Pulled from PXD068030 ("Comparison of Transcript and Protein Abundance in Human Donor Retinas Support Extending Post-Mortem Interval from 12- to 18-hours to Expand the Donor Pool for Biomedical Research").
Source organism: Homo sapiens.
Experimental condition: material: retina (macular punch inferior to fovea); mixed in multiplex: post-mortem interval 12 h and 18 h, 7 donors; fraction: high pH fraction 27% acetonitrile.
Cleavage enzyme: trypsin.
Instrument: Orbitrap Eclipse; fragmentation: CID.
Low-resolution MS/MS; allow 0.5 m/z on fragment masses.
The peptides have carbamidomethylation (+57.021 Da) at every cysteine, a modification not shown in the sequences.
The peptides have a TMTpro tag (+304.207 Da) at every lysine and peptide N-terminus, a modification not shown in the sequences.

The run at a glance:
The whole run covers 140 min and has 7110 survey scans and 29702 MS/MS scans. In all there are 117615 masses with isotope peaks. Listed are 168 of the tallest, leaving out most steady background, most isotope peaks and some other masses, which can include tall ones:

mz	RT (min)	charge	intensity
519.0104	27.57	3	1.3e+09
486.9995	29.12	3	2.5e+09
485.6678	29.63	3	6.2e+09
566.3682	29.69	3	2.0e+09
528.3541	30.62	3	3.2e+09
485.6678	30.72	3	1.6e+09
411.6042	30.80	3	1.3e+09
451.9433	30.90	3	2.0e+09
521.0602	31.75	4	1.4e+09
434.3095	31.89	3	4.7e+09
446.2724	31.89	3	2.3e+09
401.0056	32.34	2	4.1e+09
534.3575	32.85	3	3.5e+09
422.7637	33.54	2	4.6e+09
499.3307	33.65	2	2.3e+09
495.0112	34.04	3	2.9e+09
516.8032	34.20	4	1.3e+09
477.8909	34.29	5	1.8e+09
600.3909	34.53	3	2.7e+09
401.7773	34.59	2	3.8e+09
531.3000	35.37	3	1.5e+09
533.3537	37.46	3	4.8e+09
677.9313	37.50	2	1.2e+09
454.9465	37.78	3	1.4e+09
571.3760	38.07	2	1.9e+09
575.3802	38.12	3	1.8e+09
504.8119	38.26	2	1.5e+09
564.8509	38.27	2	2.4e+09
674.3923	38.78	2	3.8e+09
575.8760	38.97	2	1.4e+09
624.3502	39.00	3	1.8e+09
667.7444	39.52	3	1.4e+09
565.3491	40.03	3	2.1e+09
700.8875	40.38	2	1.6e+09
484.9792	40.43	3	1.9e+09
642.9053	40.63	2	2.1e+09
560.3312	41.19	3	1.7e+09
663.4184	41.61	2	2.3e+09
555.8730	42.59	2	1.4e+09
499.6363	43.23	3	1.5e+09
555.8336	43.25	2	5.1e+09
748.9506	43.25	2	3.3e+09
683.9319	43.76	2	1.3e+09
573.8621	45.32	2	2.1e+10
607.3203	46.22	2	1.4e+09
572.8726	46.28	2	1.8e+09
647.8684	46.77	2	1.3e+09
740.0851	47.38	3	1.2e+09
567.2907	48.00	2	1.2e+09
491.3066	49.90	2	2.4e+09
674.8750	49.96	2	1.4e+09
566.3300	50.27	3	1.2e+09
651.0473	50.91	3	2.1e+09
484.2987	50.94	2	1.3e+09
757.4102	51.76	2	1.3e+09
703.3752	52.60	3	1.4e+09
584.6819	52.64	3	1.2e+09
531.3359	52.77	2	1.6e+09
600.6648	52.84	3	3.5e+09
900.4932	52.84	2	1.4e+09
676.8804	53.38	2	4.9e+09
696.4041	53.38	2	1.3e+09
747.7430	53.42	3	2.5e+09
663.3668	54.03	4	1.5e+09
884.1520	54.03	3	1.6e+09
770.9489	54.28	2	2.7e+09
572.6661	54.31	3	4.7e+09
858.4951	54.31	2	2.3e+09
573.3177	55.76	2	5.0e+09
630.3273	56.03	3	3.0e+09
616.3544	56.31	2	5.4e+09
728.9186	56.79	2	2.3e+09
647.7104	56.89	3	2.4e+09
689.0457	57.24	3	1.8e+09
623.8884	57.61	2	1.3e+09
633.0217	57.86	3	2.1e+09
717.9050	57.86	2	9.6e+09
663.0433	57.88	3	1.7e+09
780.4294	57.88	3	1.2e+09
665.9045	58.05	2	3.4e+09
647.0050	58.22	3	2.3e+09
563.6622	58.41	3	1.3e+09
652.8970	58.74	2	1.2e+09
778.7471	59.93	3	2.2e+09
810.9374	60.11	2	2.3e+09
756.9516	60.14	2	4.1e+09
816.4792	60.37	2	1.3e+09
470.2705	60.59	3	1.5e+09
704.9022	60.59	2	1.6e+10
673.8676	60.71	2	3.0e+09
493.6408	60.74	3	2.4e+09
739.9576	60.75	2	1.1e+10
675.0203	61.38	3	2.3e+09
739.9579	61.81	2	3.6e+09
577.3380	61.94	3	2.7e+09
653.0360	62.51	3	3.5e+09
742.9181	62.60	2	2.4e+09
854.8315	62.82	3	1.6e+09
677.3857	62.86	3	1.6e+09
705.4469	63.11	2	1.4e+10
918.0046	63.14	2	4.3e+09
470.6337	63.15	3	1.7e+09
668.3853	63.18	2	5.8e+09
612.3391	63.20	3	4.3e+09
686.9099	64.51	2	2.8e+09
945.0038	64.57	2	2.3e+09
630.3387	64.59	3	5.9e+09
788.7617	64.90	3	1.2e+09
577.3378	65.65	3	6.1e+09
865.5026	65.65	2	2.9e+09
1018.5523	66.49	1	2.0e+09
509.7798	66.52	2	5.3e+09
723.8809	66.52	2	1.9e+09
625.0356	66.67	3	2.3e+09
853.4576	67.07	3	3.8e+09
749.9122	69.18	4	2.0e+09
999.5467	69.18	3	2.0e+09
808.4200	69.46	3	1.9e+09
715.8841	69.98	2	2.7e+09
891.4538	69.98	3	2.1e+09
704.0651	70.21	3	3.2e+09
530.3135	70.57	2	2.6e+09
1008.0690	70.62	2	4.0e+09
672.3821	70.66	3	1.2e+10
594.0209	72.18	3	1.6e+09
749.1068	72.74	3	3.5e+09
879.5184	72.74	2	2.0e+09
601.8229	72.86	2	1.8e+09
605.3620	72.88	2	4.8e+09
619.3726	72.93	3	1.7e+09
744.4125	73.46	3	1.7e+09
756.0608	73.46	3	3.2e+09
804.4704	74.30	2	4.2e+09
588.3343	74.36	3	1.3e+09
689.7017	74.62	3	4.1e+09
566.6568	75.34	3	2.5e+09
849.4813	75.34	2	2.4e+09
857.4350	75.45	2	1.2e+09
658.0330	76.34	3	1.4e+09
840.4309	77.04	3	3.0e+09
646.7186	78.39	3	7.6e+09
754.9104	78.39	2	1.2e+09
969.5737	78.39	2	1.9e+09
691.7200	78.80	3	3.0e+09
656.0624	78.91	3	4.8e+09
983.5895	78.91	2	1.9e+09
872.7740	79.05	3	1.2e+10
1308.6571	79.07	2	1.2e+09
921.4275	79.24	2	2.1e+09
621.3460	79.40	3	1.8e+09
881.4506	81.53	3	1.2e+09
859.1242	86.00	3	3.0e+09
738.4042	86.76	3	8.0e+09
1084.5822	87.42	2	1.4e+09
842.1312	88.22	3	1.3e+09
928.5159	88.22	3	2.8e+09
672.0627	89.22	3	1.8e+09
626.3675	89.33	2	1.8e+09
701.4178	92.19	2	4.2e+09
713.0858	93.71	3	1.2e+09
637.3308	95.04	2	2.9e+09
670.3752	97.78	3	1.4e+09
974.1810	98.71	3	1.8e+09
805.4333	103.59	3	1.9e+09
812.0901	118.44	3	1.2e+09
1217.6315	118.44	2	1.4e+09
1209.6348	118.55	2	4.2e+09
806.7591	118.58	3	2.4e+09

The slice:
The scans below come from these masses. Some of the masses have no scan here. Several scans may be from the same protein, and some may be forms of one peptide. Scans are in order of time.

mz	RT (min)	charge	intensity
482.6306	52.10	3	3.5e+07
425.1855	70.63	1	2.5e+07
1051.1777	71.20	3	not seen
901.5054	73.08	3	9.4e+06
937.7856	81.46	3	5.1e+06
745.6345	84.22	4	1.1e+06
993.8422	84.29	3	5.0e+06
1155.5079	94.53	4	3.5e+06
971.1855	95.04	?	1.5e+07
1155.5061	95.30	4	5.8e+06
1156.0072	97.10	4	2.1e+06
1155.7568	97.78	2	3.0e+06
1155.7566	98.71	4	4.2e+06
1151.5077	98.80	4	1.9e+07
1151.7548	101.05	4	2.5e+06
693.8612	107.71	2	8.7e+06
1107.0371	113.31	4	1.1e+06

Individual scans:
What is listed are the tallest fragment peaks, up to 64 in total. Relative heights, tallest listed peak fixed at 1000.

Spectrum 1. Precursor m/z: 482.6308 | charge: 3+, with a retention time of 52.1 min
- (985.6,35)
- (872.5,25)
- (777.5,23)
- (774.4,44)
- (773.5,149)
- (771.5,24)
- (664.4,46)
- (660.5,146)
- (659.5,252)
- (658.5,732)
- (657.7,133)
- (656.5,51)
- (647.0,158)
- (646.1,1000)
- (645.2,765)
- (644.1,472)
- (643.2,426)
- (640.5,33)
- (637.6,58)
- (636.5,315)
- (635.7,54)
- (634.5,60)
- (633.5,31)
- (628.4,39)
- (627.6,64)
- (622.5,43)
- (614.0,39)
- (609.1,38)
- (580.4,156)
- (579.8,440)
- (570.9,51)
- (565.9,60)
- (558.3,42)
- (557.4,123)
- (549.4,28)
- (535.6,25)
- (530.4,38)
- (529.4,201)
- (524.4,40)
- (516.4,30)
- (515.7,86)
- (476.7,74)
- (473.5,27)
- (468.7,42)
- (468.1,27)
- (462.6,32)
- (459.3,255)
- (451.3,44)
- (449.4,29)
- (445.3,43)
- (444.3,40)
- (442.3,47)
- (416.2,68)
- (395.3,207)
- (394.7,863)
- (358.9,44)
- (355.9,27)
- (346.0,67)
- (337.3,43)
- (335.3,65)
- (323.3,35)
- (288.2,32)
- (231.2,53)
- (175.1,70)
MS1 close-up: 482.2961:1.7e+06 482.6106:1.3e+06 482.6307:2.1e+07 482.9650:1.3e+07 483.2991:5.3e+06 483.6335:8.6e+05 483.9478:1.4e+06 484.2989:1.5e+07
ID: RLVDELQLR, 99%
Source protein: Rod outer segment membrane protein 1 (ROM1, Q03395)
Interpreted peaks: 175.1 -> y1+ | 231.2 -> b1++ | 288.2 -> y2+ | 337.3 -> b3++ | 394.7 -> b4++ | 416.2 -> y3+ | 459.3 -> b5++ | 515.7 -> b6++ | 529.4 -> y4+ | 530.4 -> y4+ M+1 | 557.4 -> b2-NH3+ | 558.3 -> b2-NH3+ M+1 | 579.8 -> b7++ | 636.5 -> b8++ | 656.5 -> b3-NH3+ | 658.5 -> y5+ | 659.5 -> y5+ M+1 | 773.5 -> y6+ | 774.4 -> y6+ M+1 | 872.5 -> y7+ | 985.6 -> y8+

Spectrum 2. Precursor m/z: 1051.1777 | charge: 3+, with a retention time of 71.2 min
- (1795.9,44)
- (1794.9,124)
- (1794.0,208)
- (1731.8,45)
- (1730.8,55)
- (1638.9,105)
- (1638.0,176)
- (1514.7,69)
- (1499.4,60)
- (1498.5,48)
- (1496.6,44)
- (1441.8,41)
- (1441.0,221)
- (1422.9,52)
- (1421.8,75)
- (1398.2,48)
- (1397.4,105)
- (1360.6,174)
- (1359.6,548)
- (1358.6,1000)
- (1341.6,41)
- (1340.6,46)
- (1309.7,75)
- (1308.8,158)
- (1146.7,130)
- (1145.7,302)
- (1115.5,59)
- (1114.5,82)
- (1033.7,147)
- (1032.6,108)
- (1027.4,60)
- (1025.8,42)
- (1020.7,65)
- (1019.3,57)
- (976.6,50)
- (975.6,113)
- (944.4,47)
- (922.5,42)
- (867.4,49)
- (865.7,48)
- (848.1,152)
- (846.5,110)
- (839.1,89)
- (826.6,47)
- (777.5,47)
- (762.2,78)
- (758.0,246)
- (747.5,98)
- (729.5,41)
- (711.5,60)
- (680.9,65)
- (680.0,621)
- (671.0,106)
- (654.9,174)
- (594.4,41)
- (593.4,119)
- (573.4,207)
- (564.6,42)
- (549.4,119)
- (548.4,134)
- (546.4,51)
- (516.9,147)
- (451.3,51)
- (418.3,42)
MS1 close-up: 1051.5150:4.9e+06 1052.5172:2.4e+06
ID: IQSNVEGLYLTDGVPFSCCNPHSPR, 99%
Source protein: Rod outer segment membrane protein 1 (ROM1, Q03395)
Interpreted peaks: 418.3 -> b1+ | 516.9 -> b7++ | 546.4 -> b2+ | 573.4 -> b8++ | 593.4 -> y5+ | 594.4 -> y5+ M+1 | 654.9 -> b9++ | 680.0 -> y11++ | 711.5 -> b10++ | 747.5 -> b4+ | 758.0 -> y13++ | 839.1 -> b13-H2O++ | 846.5 -> b5+ | 848.1 -> b13++ | 867.4 -> y7+ | 922.5 -> y16++ | 975.6 -> b6+ | 976.6 -> b6+ M+1 | 1027.4 -> y8+ | 1032.6 -> b7+ | 1114.5 -> y9+ | 1115.5 -> y9+ M+1 | 1145.7 -> b8+ | 1146.7 -> b8+ M+1 | 1308.8 -> b9+ | 1309.7 -> b9+ M+1 | 1340.6 -> y11-H2O+ | 1358.6 -> y11+ | 1359.6 -> y11+ M+1 | 1397.4 -> b22++ | 1421.8 -> b10+ | 1422.9 -> b10+ M+1 | 1441.0 -> b23++ | 1514.7 -> y13+ | 1638.0 -> b12+ | 1638.9 -> b12+ M+1 | 1730.8 -> y15+ | 1731.8 -> y15+ M+1 | 1794.0 -> b14+ | 1794.9 -> b14+ M+1

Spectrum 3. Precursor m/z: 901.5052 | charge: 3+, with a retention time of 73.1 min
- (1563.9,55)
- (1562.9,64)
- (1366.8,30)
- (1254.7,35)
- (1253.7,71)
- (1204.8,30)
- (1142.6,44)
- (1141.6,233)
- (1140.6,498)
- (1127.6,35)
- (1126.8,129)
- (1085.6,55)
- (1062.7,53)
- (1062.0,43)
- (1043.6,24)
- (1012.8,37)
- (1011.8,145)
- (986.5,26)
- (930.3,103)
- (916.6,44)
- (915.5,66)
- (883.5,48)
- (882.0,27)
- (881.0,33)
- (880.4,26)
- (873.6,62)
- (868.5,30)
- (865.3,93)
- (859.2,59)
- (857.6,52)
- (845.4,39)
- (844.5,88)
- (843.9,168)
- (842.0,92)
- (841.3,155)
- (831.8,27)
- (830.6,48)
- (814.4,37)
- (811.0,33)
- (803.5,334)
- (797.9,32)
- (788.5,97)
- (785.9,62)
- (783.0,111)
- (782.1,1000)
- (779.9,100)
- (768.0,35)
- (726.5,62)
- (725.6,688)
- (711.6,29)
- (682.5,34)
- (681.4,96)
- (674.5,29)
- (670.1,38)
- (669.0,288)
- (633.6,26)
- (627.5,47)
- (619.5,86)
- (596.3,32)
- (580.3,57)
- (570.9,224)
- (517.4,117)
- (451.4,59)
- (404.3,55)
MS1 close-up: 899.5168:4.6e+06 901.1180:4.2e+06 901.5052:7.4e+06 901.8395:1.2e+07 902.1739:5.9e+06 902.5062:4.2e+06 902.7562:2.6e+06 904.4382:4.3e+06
ID: HGDVGAPIADVILPGAAYTEK, 99%
Source protein: NADH-ubiquinone oxidoreductase 75 kDa subunit, mitochondrial (NDUFS1, P28331)
Interpreted peaks: 451.4 -> y1+ | 517.4 -> b8-H2O++ | 570.9 -> y8++ | 580.3 -> y2+ | 596.3 -> b3-H2O+ | 619.5 -> b10++ | 627.5 -> y9++ | 669.0 -> b11++ | 681.4 -> y3+ | 682.5 -> y3+ M+1 | 725.6 -> b12++ | 782.1 -> b13++ | 830.6 -> b14++ | 844.5 -> y4+ | 845.4 -> y4+ M+1 | 859.2 -> b15++ | 915.5 -> y5+ | 916.6 -> y5+ M+1 | 930.3 -> b17++ | 986.5 -> y6+ | 1011.8 -> b18++ | 1043.6 -> y7+ | 1126.8 -> b20++ | 1140.6 -> y8+ | 1141.6 -> y8+ M+1 | 1253.7 -> y9+ | 1254.7 -> y9+ M+1 | 1366.8 -> y10+ | 1562.9 -> b13+

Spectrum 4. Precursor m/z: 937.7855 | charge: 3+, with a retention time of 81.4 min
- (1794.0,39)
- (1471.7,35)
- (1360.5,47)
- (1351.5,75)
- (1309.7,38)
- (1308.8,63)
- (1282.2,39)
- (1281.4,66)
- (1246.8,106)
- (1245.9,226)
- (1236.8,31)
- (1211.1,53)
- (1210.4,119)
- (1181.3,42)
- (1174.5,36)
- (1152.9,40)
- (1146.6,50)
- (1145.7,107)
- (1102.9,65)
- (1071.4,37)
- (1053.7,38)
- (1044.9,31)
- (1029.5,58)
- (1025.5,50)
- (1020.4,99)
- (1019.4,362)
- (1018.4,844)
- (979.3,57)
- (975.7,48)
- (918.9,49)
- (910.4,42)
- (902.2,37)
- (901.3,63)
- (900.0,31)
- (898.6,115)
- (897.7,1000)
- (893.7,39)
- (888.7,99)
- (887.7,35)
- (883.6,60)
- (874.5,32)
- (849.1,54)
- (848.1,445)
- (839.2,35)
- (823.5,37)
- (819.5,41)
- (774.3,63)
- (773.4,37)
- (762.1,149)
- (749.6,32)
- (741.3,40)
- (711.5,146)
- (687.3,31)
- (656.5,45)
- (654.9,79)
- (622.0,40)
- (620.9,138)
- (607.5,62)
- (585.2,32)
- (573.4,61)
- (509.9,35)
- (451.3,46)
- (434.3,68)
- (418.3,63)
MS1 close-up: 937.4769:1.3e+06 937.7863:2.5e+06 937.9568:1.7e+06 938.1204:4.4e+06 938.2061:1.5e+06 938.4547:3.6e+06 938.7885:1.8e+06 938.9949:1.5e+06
Compared with scan 2, this peptide measures about 340.18 Da lighter. The peaks in common include that scan's b1+, b6+, b8+, b9+, b10++, b13++ and b14+. Shifted by that mass, divided by the ion's charge: that scan's y8+ to 687.3 (y5+ here), y9+ to 774.3 (y6+ here), y11+ to 1018.4 (y8+ here), y11++ to 509.9 (y8++ here), y13+ to 1174.5 (y10+ here).
ID: IQSNVEGLYLTDGVPFSCCNPH, 90%
Source protein: Rod outer segment membrane protein 1 (ROM1, Q03395)
Interpreted peaks: 418.3 -> b1+ | 509.9 -> y8++ | 687.3 -> y5+ | 711.5 -> b10++ | 762.1 -> b11++ | 774.3 -> y6+ | 819.5 -> b12++ | 848.1 -> b13++ | 888.7 -> b14-H2O++ | 897.7 -> b14++ | 918.9 -> y16++ | 975.7 -> b6+ | 1018.4 -> y8+ | 1019.4 -> y8+ M+1 | 1145.7 -> b8+ | 1146.6 -> b8+ M+1 | 1174.5 -> y10+ | 1308.8 -> b9+ | 1309.7 -> b9+ M+1 | 1794.0 -> b14+

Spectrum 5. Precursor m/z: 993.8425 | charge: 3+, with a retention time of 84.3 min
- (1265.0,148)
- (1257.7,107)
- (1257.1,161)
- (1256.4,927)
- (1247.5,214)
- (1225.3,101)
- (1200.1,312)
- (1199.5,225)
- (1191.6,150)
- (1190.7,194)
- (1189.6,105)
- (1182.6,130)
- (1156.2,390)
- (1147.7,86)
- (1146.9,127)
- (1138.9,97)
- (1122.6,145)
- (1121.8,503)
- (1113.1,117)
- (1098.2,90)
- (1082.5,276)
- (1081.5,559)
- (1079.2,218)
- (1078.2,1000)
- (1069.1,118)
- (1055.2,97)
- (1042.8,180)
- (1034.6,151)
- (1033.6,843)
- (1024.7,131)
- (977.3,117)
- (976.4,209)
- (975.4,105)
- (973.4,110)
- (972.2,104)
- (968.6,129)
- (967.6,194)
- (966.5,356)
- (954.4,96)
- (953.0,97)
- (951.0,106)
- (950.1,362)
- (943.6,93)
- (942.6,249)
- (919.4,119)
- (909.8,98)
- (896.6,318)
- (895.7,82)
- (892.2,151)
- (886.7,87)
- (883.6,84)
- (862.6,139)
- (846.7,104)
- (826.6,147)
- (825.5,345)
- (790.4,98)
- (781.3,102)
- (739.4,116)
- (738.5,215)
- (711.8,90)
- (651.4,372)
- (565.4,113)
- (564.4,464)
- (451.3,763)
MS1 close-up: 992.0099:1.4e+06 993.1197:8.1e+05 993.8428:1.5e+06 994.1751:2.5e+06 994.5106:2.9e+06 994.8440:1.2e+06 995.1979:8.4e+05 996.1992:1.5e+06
ID: AFSENLDPEDSCLTSLASSSLK, 90%
Source protein: Microtubule-associated protein 9 (MAP9, Q49MG5)
Interpreted peaks: 451.3 -> y1+ | 564.4 -> y2+ | 565.4 -> y2+ M+1 | 651.4 -> y3+ | 738.5 -> y4+ | 825.5 -> y5+ | 826.6 -> y5+ M+1 | 892.2 -> b13++ | 896.6 -> y6+ | 942.6 -> b14++ | 950.1 -> y15++ | 966.5 -> b6+ | 967.6 -> b6+ M+1 | 1033.6 -> b16-H2O++ | 1042.8 -> b16++ | 1069.1 -> b17-H2O++ | 1078.2 -> b17++ | 1081.5 -> b7+ | 1082.5 -> b7+ M+1 | 1121.8 -> b18++ | 1156.2 -> b19-H2O++ | 1199.5 -> b20-H2O++ | 1256.4 -> b21-H2O++ | 1265.0 -> b21++

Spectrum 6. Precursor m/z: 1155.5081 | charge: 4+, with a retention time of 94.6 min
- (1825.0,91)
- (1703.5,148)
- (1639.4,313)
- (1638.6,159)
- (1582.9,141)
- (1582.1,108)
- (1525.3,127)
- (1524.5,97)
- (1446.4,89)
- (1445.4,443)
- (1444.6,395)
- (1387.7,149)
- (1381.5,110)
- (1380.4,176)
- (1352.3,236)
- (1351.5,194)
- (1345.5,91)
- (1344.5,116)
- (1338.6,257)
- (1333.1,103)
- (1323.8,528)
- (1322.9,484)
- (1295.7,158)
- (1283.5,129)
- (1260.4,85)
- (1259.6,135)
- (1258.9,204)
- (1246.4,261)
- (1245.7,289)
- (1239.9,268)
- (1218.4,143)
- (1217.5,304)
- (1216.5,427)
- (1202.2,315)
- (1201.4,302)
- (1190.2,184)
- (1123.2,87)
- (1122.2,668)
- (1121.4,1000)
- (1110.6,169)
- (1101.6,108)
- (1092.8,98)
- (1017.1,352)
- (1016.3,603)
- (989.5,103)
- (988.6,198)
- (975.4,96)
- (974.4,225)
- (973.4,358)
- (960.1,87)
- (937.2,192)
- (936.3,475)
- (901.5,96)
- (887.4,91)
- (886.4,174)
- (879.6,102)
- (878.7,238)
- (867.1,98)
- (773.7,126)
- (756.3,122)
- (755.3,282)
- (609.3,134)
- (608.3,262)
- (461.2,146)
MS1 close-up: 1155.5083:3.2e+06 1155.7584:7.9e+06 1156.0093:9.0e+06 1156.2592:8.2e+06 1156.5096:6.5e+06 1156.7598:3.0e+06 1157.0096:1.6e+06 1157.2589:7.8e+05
ID: EGVMEFLLANHPLDCPICDQGGECDLQDQSMM(+15.99)FGNDR, 90%; EGVMEFLLANHPLDCPICDQGGECDLQDQSM(+15.99)MFGNDR, 10%
Source protein: NADH-ubiquinone oxidoreductase 75 kDa subunit, mitochondrial (NDUFS1, P28331)
Interpreted peaks (first sequence): 461.2 -> y4+ | 608.3 -> y5+ | 609.3 -> y5+ M+1 | 755.3 -> y6+ | 756.3 -> y6+ M+1 | 773.7 -> b11++ | 867.1 -> y14++ | 878.7 -> b13++ | 886.4 -> y7+ | 887.4 -> y7+ M+1 | 936.3 -> b14++ | 960.1 -> y16++ | 973.4 -> y8+ | 974.4 -> y8+ M+1 | 988.6 -> y17++ | 1016.3 -> b15++ | 1101.6 -> y9+ | 1110.6 -> b7+ | 1121.4 -> b17++ | 1190.2 -> y20++ | 1201.4 -> b18++ | 1216.5 -> y10+ | 1217.5 -> y10+ M+1 | 1258.9 -> b19++ | 1322.9 -> b20++ | 1344.5 -> y11+ | 1345.5 -> y11+ M+1 | 1351.5 -> b21++ | 1444.6 -> b23++ | 1524.5 -> b24++ | 1582.1 -> b25++ | 1638.6 -> b26++

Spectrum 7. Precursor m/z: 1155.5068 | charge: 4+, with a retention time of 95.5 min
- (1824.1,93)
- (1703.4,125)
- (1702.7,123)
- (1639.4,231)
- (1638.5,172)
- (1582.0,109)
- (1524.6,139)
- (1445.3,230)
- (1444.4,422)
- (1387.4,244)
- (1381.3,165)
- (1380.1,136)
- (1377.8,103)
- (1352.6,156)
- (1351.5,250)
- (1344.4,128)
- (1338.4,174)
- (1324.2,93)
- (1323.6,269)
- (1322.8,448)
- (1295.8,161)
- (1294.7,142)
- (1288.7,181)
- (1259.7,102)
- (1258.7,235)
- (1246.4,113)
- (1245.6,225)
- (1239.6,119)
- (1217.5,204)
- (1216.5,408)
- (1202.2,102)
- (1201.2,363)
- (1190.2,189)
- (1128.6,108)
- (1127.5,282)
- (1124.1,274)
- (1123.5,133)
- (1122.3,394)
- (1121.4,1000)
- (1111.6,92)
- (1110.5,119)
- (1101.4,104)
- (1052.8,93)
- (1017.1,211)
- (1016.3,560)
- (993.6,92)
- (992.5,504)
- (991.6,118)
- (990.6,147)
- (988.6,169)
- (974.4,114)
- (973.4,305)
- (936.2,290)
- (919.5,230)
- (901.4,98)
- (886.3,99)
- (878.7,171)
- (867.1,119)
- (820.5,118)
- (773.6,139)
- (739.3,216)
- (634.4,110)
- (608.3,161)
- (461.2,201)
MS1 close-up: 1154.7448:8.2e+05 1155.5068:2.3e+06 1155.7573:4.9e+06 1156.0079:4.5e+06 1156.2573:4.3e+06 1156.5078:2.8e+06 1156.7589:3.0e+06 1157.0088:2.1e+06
The same precursor as scan 6. A modification may sit on another residue here, which would move the fragments between the two sites. The peaks in common include that scan's y7+, y8+, y9+, y10+, y11+, y14++, y17++ and y20++.
ID: EGVMEFLLANHPLDCPICDQGGECDLQDQSM(+15.99)MFGNDR, 85%; EGVMEFLLANHPLDCPICDQGGECDLQDQSMM(+15.99)FGNDR, 10%
Source protein: NADH-ubiquinone oxidoreductase 75 kDa subunit, mitochondrial (NDUFS1, P28331)
Interpreted peaks (first sequence): 461.2 -> y4+ | 608.3 -> y5+ | 739.3 -> y6+ | 773.6 -> b11++ | 867.1 -> y14++ | 878.7 -> b13++ | 886.3 -> y7+ | 936.2 -> b14++ | 973.4 -> y8+ | 974.4 -> y8+ M+1 | 988.6 -> y17++ | 1016.3 -> b15++ | 1052.8 -> y18++ | 1101.4 -> y9+ | 1110.5 -> b7+ | 1111.6 -> b7+ M+1 | 1121.4 -> b17++ | 1190.2 -> y20++ | 1201.2 -> b18++ | 1216.5 -> y10+ | 1217.5 -> y10+ M+1 | 1258.7 -> b19++ | 1294.7 -> b9+ | 1322.8 -> b20++ | 1344.4 -> y11+ | 1351.5 -> b21++ | 1380.1 -> b22++ | 1444.4 -> b23++ | 1524.6 -> b24++ | 1582.0 -> b25++ | 1638.5 -> b26++ | 1702.7 -> b27++ | 1824.1 -> b29++

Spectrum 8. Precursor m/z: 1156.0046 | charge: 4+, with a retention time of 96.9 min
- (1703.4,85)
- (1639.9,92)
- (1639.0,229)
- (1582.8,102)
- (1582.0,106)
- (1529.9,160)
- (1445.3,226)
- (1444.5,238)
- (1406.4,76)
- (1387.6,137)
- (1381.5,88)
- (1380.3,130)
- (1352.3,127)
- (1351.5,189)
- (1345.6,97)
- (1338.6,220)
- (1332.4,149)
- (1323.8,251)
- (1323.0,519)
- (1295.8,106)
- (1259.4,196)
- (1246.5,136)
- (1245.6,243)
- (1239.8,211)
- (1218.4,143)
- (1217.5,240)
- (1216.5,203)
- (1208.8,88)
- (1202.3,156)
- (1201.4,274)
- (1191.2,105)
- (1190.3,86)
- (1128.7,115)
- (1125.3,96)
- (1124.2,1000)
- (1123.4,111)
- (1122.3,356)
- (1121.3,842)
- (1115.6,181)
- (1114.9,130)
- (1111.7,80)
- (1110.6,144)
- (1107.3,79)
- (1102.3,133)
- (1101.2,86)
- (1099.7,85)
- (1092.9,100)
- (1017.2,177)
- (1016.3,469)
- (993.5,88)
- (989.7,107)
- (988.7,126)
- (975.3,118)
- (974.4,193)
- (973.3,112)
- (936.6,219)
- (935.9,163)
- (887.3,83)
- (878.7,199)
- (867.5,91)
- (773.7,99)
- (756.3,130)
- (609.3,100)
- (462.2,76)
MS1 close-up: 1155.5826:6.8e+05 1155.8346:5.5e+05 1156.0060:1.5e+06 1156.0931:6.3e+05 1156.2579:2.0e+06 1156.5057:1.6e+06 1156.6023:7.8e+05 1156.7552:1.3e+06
ID: EGVMEFLLANHPLDCPICDQGGECDLQDQSMM(+15.99)FGN(+0.98)DR with an M+1 precursor, 85%
Source protein: NADH-ubiquinone oxidoreductase 75 kDa subunit, mitochondrial (NDUFS1, P28331)
Interpreted peaks: 462.2 -> y4+ | 609.3 -> y5+ | 756.3 -> y6+ | 773.7 -> b11++ | 867.5 -> y14++ | 878.7 -> b13++ | 887.3 -> y7+ | 935.9 -> b14++ | 974.4 -> y8+ | 975.3 -> y8+ M+1 | 1016.3 -> b15++ | 1102.3 -> y9+ | 1110.6 -> b7+ or y19++ | 1121.3 -> b17++ | 1201.4 -> b18++ | 1208.8 -> y31+++ | 1217.5 -> y10+ | 1218.4 -> y10+ M+1 | 1295.8 -> y22++ | 1323.0 -> b20++ | 1345.6 -> y11+ | 1351.5 -> b21++ | 1444.5 -> b23++ | 1582.0 -> b25++

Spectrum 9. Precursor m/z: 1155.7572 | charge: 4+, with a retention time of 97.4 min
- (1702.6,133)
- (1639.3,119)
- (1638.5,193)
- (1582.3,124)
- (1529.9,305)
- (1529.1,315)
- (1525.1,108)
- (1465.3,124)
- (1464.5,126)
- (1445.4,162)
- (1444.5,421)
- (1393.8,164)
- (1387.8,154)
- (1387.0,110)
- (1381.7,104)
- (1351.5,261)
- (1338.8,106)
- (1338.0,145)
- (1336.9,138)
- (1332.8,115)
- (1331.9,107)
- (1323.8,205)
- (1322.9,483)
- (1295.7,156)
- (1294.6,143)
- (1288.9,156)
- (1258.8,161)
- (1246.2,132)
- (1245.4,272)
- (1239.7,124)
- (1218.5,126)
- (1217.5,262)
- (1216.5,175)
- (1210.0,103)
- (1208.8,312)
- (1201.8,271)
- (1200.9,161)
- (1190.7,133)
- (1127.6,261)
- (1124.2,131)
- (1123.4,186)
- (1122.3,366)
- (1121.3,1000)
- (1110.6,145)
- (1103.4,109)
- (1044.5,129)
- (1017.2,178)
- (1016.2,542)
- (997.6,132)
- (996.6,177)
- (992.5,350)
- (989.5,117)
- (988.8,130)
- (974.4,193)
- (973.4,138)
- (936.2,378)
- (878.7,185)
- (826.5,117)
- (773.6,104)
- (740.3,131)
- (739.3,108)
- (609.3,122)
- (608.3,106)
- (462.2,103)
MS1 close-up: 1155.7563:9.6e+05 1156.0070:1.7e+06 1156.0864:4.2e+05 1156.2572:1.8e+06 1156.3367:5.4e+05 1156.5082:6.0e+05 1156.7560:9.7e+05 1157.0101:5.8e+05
ID: EGVMEFLLANHPLDCPICDQGGECDLQDQSM(+15.99)MFGNDR with an M+1 precursor, 60%; EGVMEFLLANHPLDCPICDQGGECDLQDQSM(+15.99)MFGN(+0.98)DR, 10%; EGVMEFLLANHPLDCPICDQGGECDLQDQSMM(+15.99)FGN(+0.98)DR, 5%
Source protein: NADH-ubiquinone oxidoreductase 75 kDa subunit, mitochondrial (NDUFS1, P28331), if the peptide is right
Interpreted peaks (first sequence): 608.3 -> y5+ | 739.3 -> y6+ | 773.6 -> b11++ | 878.7 -> b13++ | 936.2 -> b14++ | 973.4 -> y8+ | 1016.2 -> b15++ | 1110.6 -> b7+ | 1121.3 -> b17++ | 1216.5 -> y10+ | 1258.8 -> b19++ | 1294.6 -> b9+ | 1322.9 -> b20++ | 1351.5 -> b21++ | 1444.5 -> b23++ | 1638.5 -> b26++ | 1702.6 -> b27++

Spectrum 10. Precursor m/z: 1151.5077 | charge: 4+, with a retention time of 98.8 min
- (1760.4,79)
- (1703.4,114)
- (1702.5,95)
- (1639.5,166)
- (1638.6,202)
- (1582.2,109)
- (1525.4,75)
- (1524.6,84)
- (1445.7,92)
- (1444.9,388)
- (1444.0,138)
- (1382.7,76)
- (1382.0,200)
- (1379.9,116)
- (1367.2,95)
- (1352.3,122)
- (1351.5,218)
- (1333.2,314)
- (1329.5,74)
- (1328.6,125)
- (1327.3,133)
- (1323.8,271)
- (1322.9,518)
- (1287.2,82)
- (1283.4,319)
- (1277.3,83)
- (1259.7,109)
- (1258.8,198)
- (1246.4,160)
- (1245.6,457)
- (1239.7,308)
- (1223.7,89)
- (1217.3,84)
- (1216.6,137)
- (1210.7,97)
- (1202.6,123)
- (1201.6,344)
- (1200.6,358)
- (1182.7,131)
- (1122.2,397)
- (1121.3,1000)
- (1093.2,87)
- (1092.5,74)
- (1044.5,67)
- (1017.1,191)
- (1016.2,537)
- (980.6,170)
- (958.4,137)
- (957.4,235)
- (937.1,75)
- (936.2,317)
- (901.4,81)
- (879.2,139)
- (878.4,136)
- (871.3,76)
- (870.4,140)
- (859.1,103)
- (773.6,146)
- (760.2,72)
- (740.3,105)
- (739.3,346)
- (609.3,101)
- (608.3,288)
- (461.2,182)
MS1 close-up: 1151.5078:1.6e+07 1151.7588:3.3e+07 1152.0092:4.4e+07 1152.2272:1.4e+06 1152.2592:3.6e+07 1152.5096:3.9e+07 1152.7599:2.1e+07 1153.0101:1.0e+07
Compared with scan 7, this peptide measures about 16.00 Da lighter. Recurring here: scan 7's b22++, b23++, b24++, b26++, b27++, y4+, y5+ and y6+. Shifted by that mass, divided by the ion's charge: that scan's y7+ to 870.4, y8+ to 957.4, y11+ to 1328.6, y14++ to 859.1, y17++ to 980.6.
ID: EGVMEFLLANHPLDCPICDQGGECDLQDQSMMFGNDR, 99%
Source protein: NADH-ubiquinone oxidoreductase 75 kDa subunit, mitochondrial (NDUFS1, P28331)
Interpreted peaks: 461.2 -> y4+ | 608.3 -> y5+ | 609.3 -> y5+ M+1 | 739.3 -> y6+ | 740.3 -> y6+ M+1 | 773.6 -> b11++ | 859.1 -> y14++ | 870.4 -> y7+ | 871.3 -> y7+ M+1 | 878.4 -> b13++ | 936.2 -> b14++ | 957.4 -> y8+ | 958.4 -> y8+ M+1 | 980.6 -> y17++ | 1016.2 -> b15++ | 1044.5 -> y18++ | 1092.5 -> b7-H2O+ | 1121.3 -> b17++ | 1223.7 -> b8+ | 1258.8 -> b19++ | 1287.2 -> y22++ | 1322.9 -> b20++ | 1328.6 -> y11+ | 1329.5 -> y11+ M+1 | 1351.5 -> b21++ | 1367.2 -> y23++ | 1379.9 -> b22++ | 1444.0 -> b23++ | 1524.6 -> b24++ | 1638.6 -> b26++ | 1702.5 -> b27++

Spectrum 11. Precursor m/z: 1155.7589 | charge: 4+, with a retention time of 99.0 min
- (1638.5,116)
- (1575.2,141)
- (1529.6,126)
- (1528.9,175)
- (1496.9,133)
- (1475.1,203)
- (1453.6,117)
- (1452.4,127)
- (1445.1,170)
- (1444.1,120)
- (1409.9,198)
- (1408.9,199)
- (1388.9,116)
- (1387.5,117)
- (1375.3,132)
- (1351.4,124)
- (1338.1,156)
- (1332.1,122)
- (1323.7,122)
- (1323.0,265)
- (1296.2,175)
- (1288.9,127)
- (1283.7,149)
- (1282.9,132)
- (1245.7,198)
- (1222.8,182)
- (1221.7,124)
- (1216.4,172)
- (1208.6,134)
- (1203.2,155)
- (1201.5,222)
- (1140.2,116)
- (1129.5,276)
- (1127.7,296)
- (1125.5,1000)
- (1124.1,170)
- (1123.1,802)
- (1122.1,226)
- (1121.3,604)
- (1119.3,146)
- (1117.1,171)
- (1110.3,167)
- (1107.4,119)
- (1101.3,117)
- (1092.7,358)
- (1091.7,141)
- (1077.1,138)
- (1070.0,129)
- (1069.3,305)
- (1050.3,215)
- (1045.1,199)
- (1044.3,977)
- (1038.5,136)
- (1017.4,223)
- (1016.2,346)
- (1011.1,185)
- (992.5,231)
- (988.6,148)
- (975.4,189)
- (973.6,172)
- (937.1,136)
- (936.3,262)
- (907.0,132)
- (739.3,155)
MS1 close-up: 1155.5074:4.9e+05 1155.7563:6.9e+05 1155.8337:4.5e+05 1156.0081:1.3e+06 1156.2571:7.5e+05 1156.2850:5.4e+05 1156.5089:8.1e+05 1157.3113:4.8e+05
ID: EGVMEFLLANHPLDCPICDQGGECDLQDQSM(+15.99)MFGNDR with an M+1 precursor, 65%; EGVMEFLLANHPLDCPICDQGGECDLQDQSMM(+15.99)FGNDR with an M+1 precursor, 20%
Source protein: NADH-ubiquinone oxidoreductase 75 kDa subunit, mitochondrial (NDUFS1, P28331)
Interpreted peaks (first sequence): 739.3 -> y6+ | 936.3 -> b14++ | 973.6 -> y8+ | 988.6 -> y17++ | 1016.2 -> b15++ | 1121.3 -> b17++ | 1216.4 -> y10+ | 1323.0 -> b20++ | 1351.4 -> b21++ | 1375.3 -> y23++ | 1408.9 -> b10+ | 1409.9 -> b10+ M+1 | 1444.1 -> b23++ | 1638.5 -> b26++

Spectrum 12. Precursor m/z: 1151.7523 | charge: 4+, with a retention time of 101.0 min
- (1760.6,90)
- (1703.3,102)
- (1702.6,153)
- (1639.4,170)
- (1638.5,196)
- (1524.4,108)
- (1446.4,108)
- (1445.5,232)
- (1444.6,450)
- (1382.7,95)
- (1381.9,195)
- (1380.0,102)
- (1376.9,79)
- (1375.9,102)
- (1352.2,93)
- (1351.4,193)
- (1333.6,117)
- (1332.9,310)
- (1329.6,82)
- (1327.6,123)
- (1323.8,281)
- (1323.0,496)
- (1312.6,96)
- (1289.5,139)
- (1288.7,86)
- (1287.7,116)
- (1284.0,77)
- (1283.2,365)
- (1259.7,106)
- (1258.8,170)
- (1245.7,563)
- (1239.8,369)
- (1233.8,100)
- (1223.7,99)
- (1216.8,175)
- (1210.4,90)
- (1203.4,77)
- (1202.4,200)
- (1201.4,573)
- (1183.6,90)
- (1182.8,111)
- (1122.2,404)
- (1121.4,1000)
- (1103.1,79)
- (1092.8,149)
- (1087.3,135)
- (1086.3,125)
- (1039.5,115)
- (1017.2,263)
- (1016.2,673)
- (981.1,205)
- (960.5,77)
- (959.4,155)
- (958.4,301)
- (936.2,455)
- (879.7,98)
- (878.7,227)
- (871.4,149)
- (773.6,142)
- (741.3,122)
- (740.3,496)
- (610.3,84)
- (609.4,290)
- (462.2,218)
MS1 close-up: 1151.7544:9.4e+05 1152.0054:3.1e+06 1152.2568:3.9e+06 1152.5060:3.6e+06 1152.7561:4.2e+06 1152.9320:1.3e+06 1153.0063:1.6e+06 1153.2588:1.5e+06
Compared with scan 10, this peptide measures about 0.98 Da heavier. Shared peaks include scan 10's b17++, b19++, b20++, b21++, b22++, b24++, b26++ and b27++.
ID: EGVMEFLLANHPLDCPICDQGGECDLQDQSMMFGN(+0.98)DR, 90%
Source protein: NADH-ubiquinone oxidoreductase 75 kDa subunit, mitochondrial (NDUFS1, P28331)
Interpreted peaks: 462.2 -> y4+ | 609.4 -> y5+ | 610.3 -> y5+ M+1 | 740.3 -> y6+ | 741.3 -> y6+ M+1 | 773.6 -> b11++ | 871.4 -> y7+ | 878.7 -> b13++ | 936.2 -> b14++ | 958.4 -> y8+ | 959.4 -> y8+ M+1 | 981.1 -> y17++ | 1016.2 -> b15++ | 1121.4 -> b17++ | 1182.8 -> y20++ | 1201.4 -> y10+ | 1202.4 -> y10+ M+1 | 1223.7 -> b8+ | 1258.8 -> b19++ | 1287.7 -> y22++ | 1323.0 -> b20++ | 1329.6 -> y11+ | 1351.4 -> b21++ | 1380.0 -> b22++ | 1444.6 -> b23++ | 1524.4 -> b24++ | 1638.5 -> b26++ | 1702.6 -> b27++

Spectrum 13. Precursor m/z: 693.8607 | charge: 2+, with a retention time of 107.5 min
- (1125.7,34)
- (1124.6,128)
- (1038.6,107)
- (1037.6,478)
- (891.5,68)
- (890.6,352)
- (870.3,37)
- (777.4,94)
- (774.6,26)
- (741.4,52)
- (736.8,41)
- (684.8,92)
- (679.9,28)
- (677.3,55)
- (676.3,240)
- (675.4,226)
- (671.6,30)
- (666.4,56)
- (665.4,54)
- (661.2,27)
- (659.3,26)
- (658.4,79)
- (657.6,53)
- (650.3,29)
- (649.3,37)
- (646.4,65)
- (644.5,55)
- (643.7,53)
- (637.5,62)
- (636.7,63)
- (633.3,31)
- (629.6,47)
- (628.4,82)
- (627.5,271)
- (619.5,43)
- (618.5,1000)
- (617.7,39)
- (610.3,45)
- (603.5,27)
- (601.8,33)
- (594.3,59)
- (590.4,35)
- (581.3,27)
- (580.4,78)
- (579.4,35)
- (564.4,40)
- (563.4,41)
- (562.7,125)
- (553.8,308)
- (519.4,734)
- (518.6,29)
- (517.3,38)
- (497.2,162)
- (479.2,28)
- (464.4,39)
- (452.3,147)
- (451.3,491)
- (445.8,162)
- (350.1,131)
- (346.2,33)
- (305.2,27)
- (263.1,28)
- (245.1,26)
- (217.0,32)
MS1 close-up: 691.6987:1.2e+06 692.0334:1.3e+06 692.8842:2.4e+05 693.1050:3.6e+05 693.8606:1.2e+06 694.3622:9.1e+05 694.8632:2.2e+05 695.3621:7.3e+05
ID: LVEMLFSED, 99%
Source protein: Thioredoxin domain-containing protein 17 (TXNDC17, Q9BRA2)
Interpreted peaks: 245.1 -> y2-H2O+ | 263.1 -> y2+ | 350.1 -> y3+ | 479.2 -> y4-H2O+ | 497.2 -> y4+ | 517.3 -> b2+ | 610.3 -> y5+ | 618.5 -> a3+ | 646.4 -> b3+ | 684.8 -> precursor-H2O++ | 741.4 -> y6+ | 777.4 -> b4+ | 870.3 -> y7+ | 890.6 -> b5+ | 891.5 -> b5+ M+1 | 1037.6 -> b6+ | 1038.6 -> b6+ M+1 | 1124.6 -> b7+ | 1125.7 -> b7+ M+1

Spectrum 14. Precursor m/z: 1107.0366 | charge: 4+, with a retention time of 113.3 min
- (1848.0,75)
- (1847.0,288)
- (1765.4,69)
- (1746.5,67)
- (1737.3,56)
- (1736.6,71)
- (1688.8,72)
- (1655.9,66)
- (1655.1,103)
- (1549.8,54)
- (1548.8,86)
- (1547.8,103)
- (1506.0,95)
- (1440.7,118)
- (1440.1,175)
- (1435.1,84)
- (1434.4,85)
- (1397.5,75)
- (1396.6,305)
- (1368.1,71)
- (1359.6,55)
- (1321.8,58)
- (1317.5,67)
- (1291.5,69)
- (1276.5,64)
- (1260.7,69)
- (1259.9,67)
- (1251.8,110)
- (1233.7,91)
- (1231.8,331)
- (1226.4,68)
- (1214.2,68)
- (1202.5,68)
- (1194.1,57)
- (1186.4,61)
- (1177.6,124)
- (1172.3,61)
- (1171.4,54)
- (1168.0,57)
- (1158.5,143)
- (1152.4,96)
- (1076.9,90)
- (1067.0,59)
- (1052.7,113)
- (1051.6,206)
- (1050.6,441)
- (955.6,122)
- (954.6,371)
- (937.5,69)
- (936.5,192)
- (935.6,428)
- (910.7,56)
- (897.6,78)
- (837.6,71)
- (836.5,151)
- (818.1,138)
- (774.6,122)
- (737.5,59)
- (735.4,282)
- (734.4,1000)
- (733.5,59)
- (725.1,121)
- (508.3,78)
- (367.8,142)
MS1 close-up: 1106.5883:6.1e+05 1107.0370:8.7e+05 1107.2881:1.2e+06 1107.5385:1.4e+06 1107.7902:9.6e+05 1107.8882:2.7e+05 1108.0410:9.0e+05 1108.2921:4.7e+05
ID: FVEGVVDPEDGVSGTDFDYSVSNFVDNLYGYPEGK, 90%
Source protein: Neuroligin-3 (NLGN3, Q9NZ94)
Interpreted peaks: 367.8 -> y4++ | 508.3 -> y2+ | 725.1 -> b11++ | 734.4 -> y4+ | 735.4 -> y4+ M+1 | 737.5 -> b4+ | 774.6 -> b12++ | 818.1 -> b13++ | 836.5 -> b5+ | 837.6 -> b5+ M+1 | 897.6 -> y5+ | 910.7 -> y13++ | 935.6 -> b6+ | 954.6 -> y6+ | 955.6 -> y6+ M+1 | 1050.6 -> b7+ | 1051.6 -> b7+ M+1 | 1368.1 -> y21++ | 1396.6 -> y22++ | 1434.4 -> b24++ | 1440.1 -> y23++ | 1547.8 -> b12+ | 1548.8 -> b12+ M+1 | 1655.1 -> b28++

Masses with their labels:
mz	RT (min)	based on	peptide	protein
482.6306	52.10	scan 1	RLVDELQLR	ROM1
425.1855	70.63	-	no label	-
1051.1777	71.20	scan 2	IQSNVEGLYLTDGVPFSCCNPHSPR	ROM1
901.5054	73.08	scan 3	HGDVGAPIADVILPGAAYTEK	NDUFS1
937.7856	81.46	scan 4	IQSNVEGLYLTDGVPFSCCNPH	ROM1
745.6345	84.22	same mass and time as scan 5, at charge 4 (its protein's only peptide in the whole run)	AFSENLDPEDSCLTSLASSSLK	MAP9 (rests on one peptide)
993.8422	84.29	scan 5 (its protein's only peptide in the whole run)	AFSENLDPEDSCLTSLASSSLK	MAP9 (rests on one peptide)
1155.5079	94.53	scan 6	EGVMEFLLANHPLDCPICDQGGECDLQDQSMM(+15.99)FGNDR (site uncertain)	NDUFS1
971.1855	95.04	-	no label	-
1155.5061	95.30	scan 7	EGVMEFLLANHPLDCPICDQGGECDLQDQSM(+15.99)MFGNDR (site uncertain)	NDUFS1
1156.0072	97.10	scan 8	EGVMEFLLANHPLDCPICDQGGECDLQDQSMM(+15.99)FGN(+0.98)DR with an M+1 precursor	NDUFS1
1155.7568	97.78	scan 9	EGVMEFLLANHPLDCPICDQGGECDLQDQSM(+15.99)MFGNDR with an M+1 precursor (uncertain)	NDUFS1, if the peptide is right
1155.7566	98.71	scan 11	EGVMEFLLANHPLDCPICDQGGECDLQDQSM(+15.99)MFGNDR with an M+1 precursor (site uncertain)	NDUFS1
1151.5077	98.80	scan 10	EGVMEFLLANHPLDCPICDQGGECDLQDQSMMFGNDR	NDUFS1
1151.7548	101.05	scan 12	EGVMEFLLANHPLDCPICDQGGECDLQDQSMMFGN(+0.98)DR	NDUFS1
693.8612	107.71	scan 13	LVEMLFSED	TXNDC17
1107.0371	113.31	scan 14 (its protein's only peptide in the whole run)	FVEGVVDPEDGVSGTDFDYSVSNFVDNLYGYPEGK	NLGN3 (rests on one peptide)

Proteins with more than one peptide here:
- Scans 1, 2 and 4: 3 peptides of Rod outer segment membrane protein 1 (ROM1, Q03395). These scans cover residues 157-165 and 199-223 of its 351 residues.
- Scans 3, 6, 7, 8, 10, 11 and 12: 2 peptides of NADH-ubiquinone oxidoreductase 75 kDa subunit, mitochondrial (NDUFS1, P28331). These scans cover residues 114-150 and 572-592 of its 727 residues. Scan 9 may belong here too.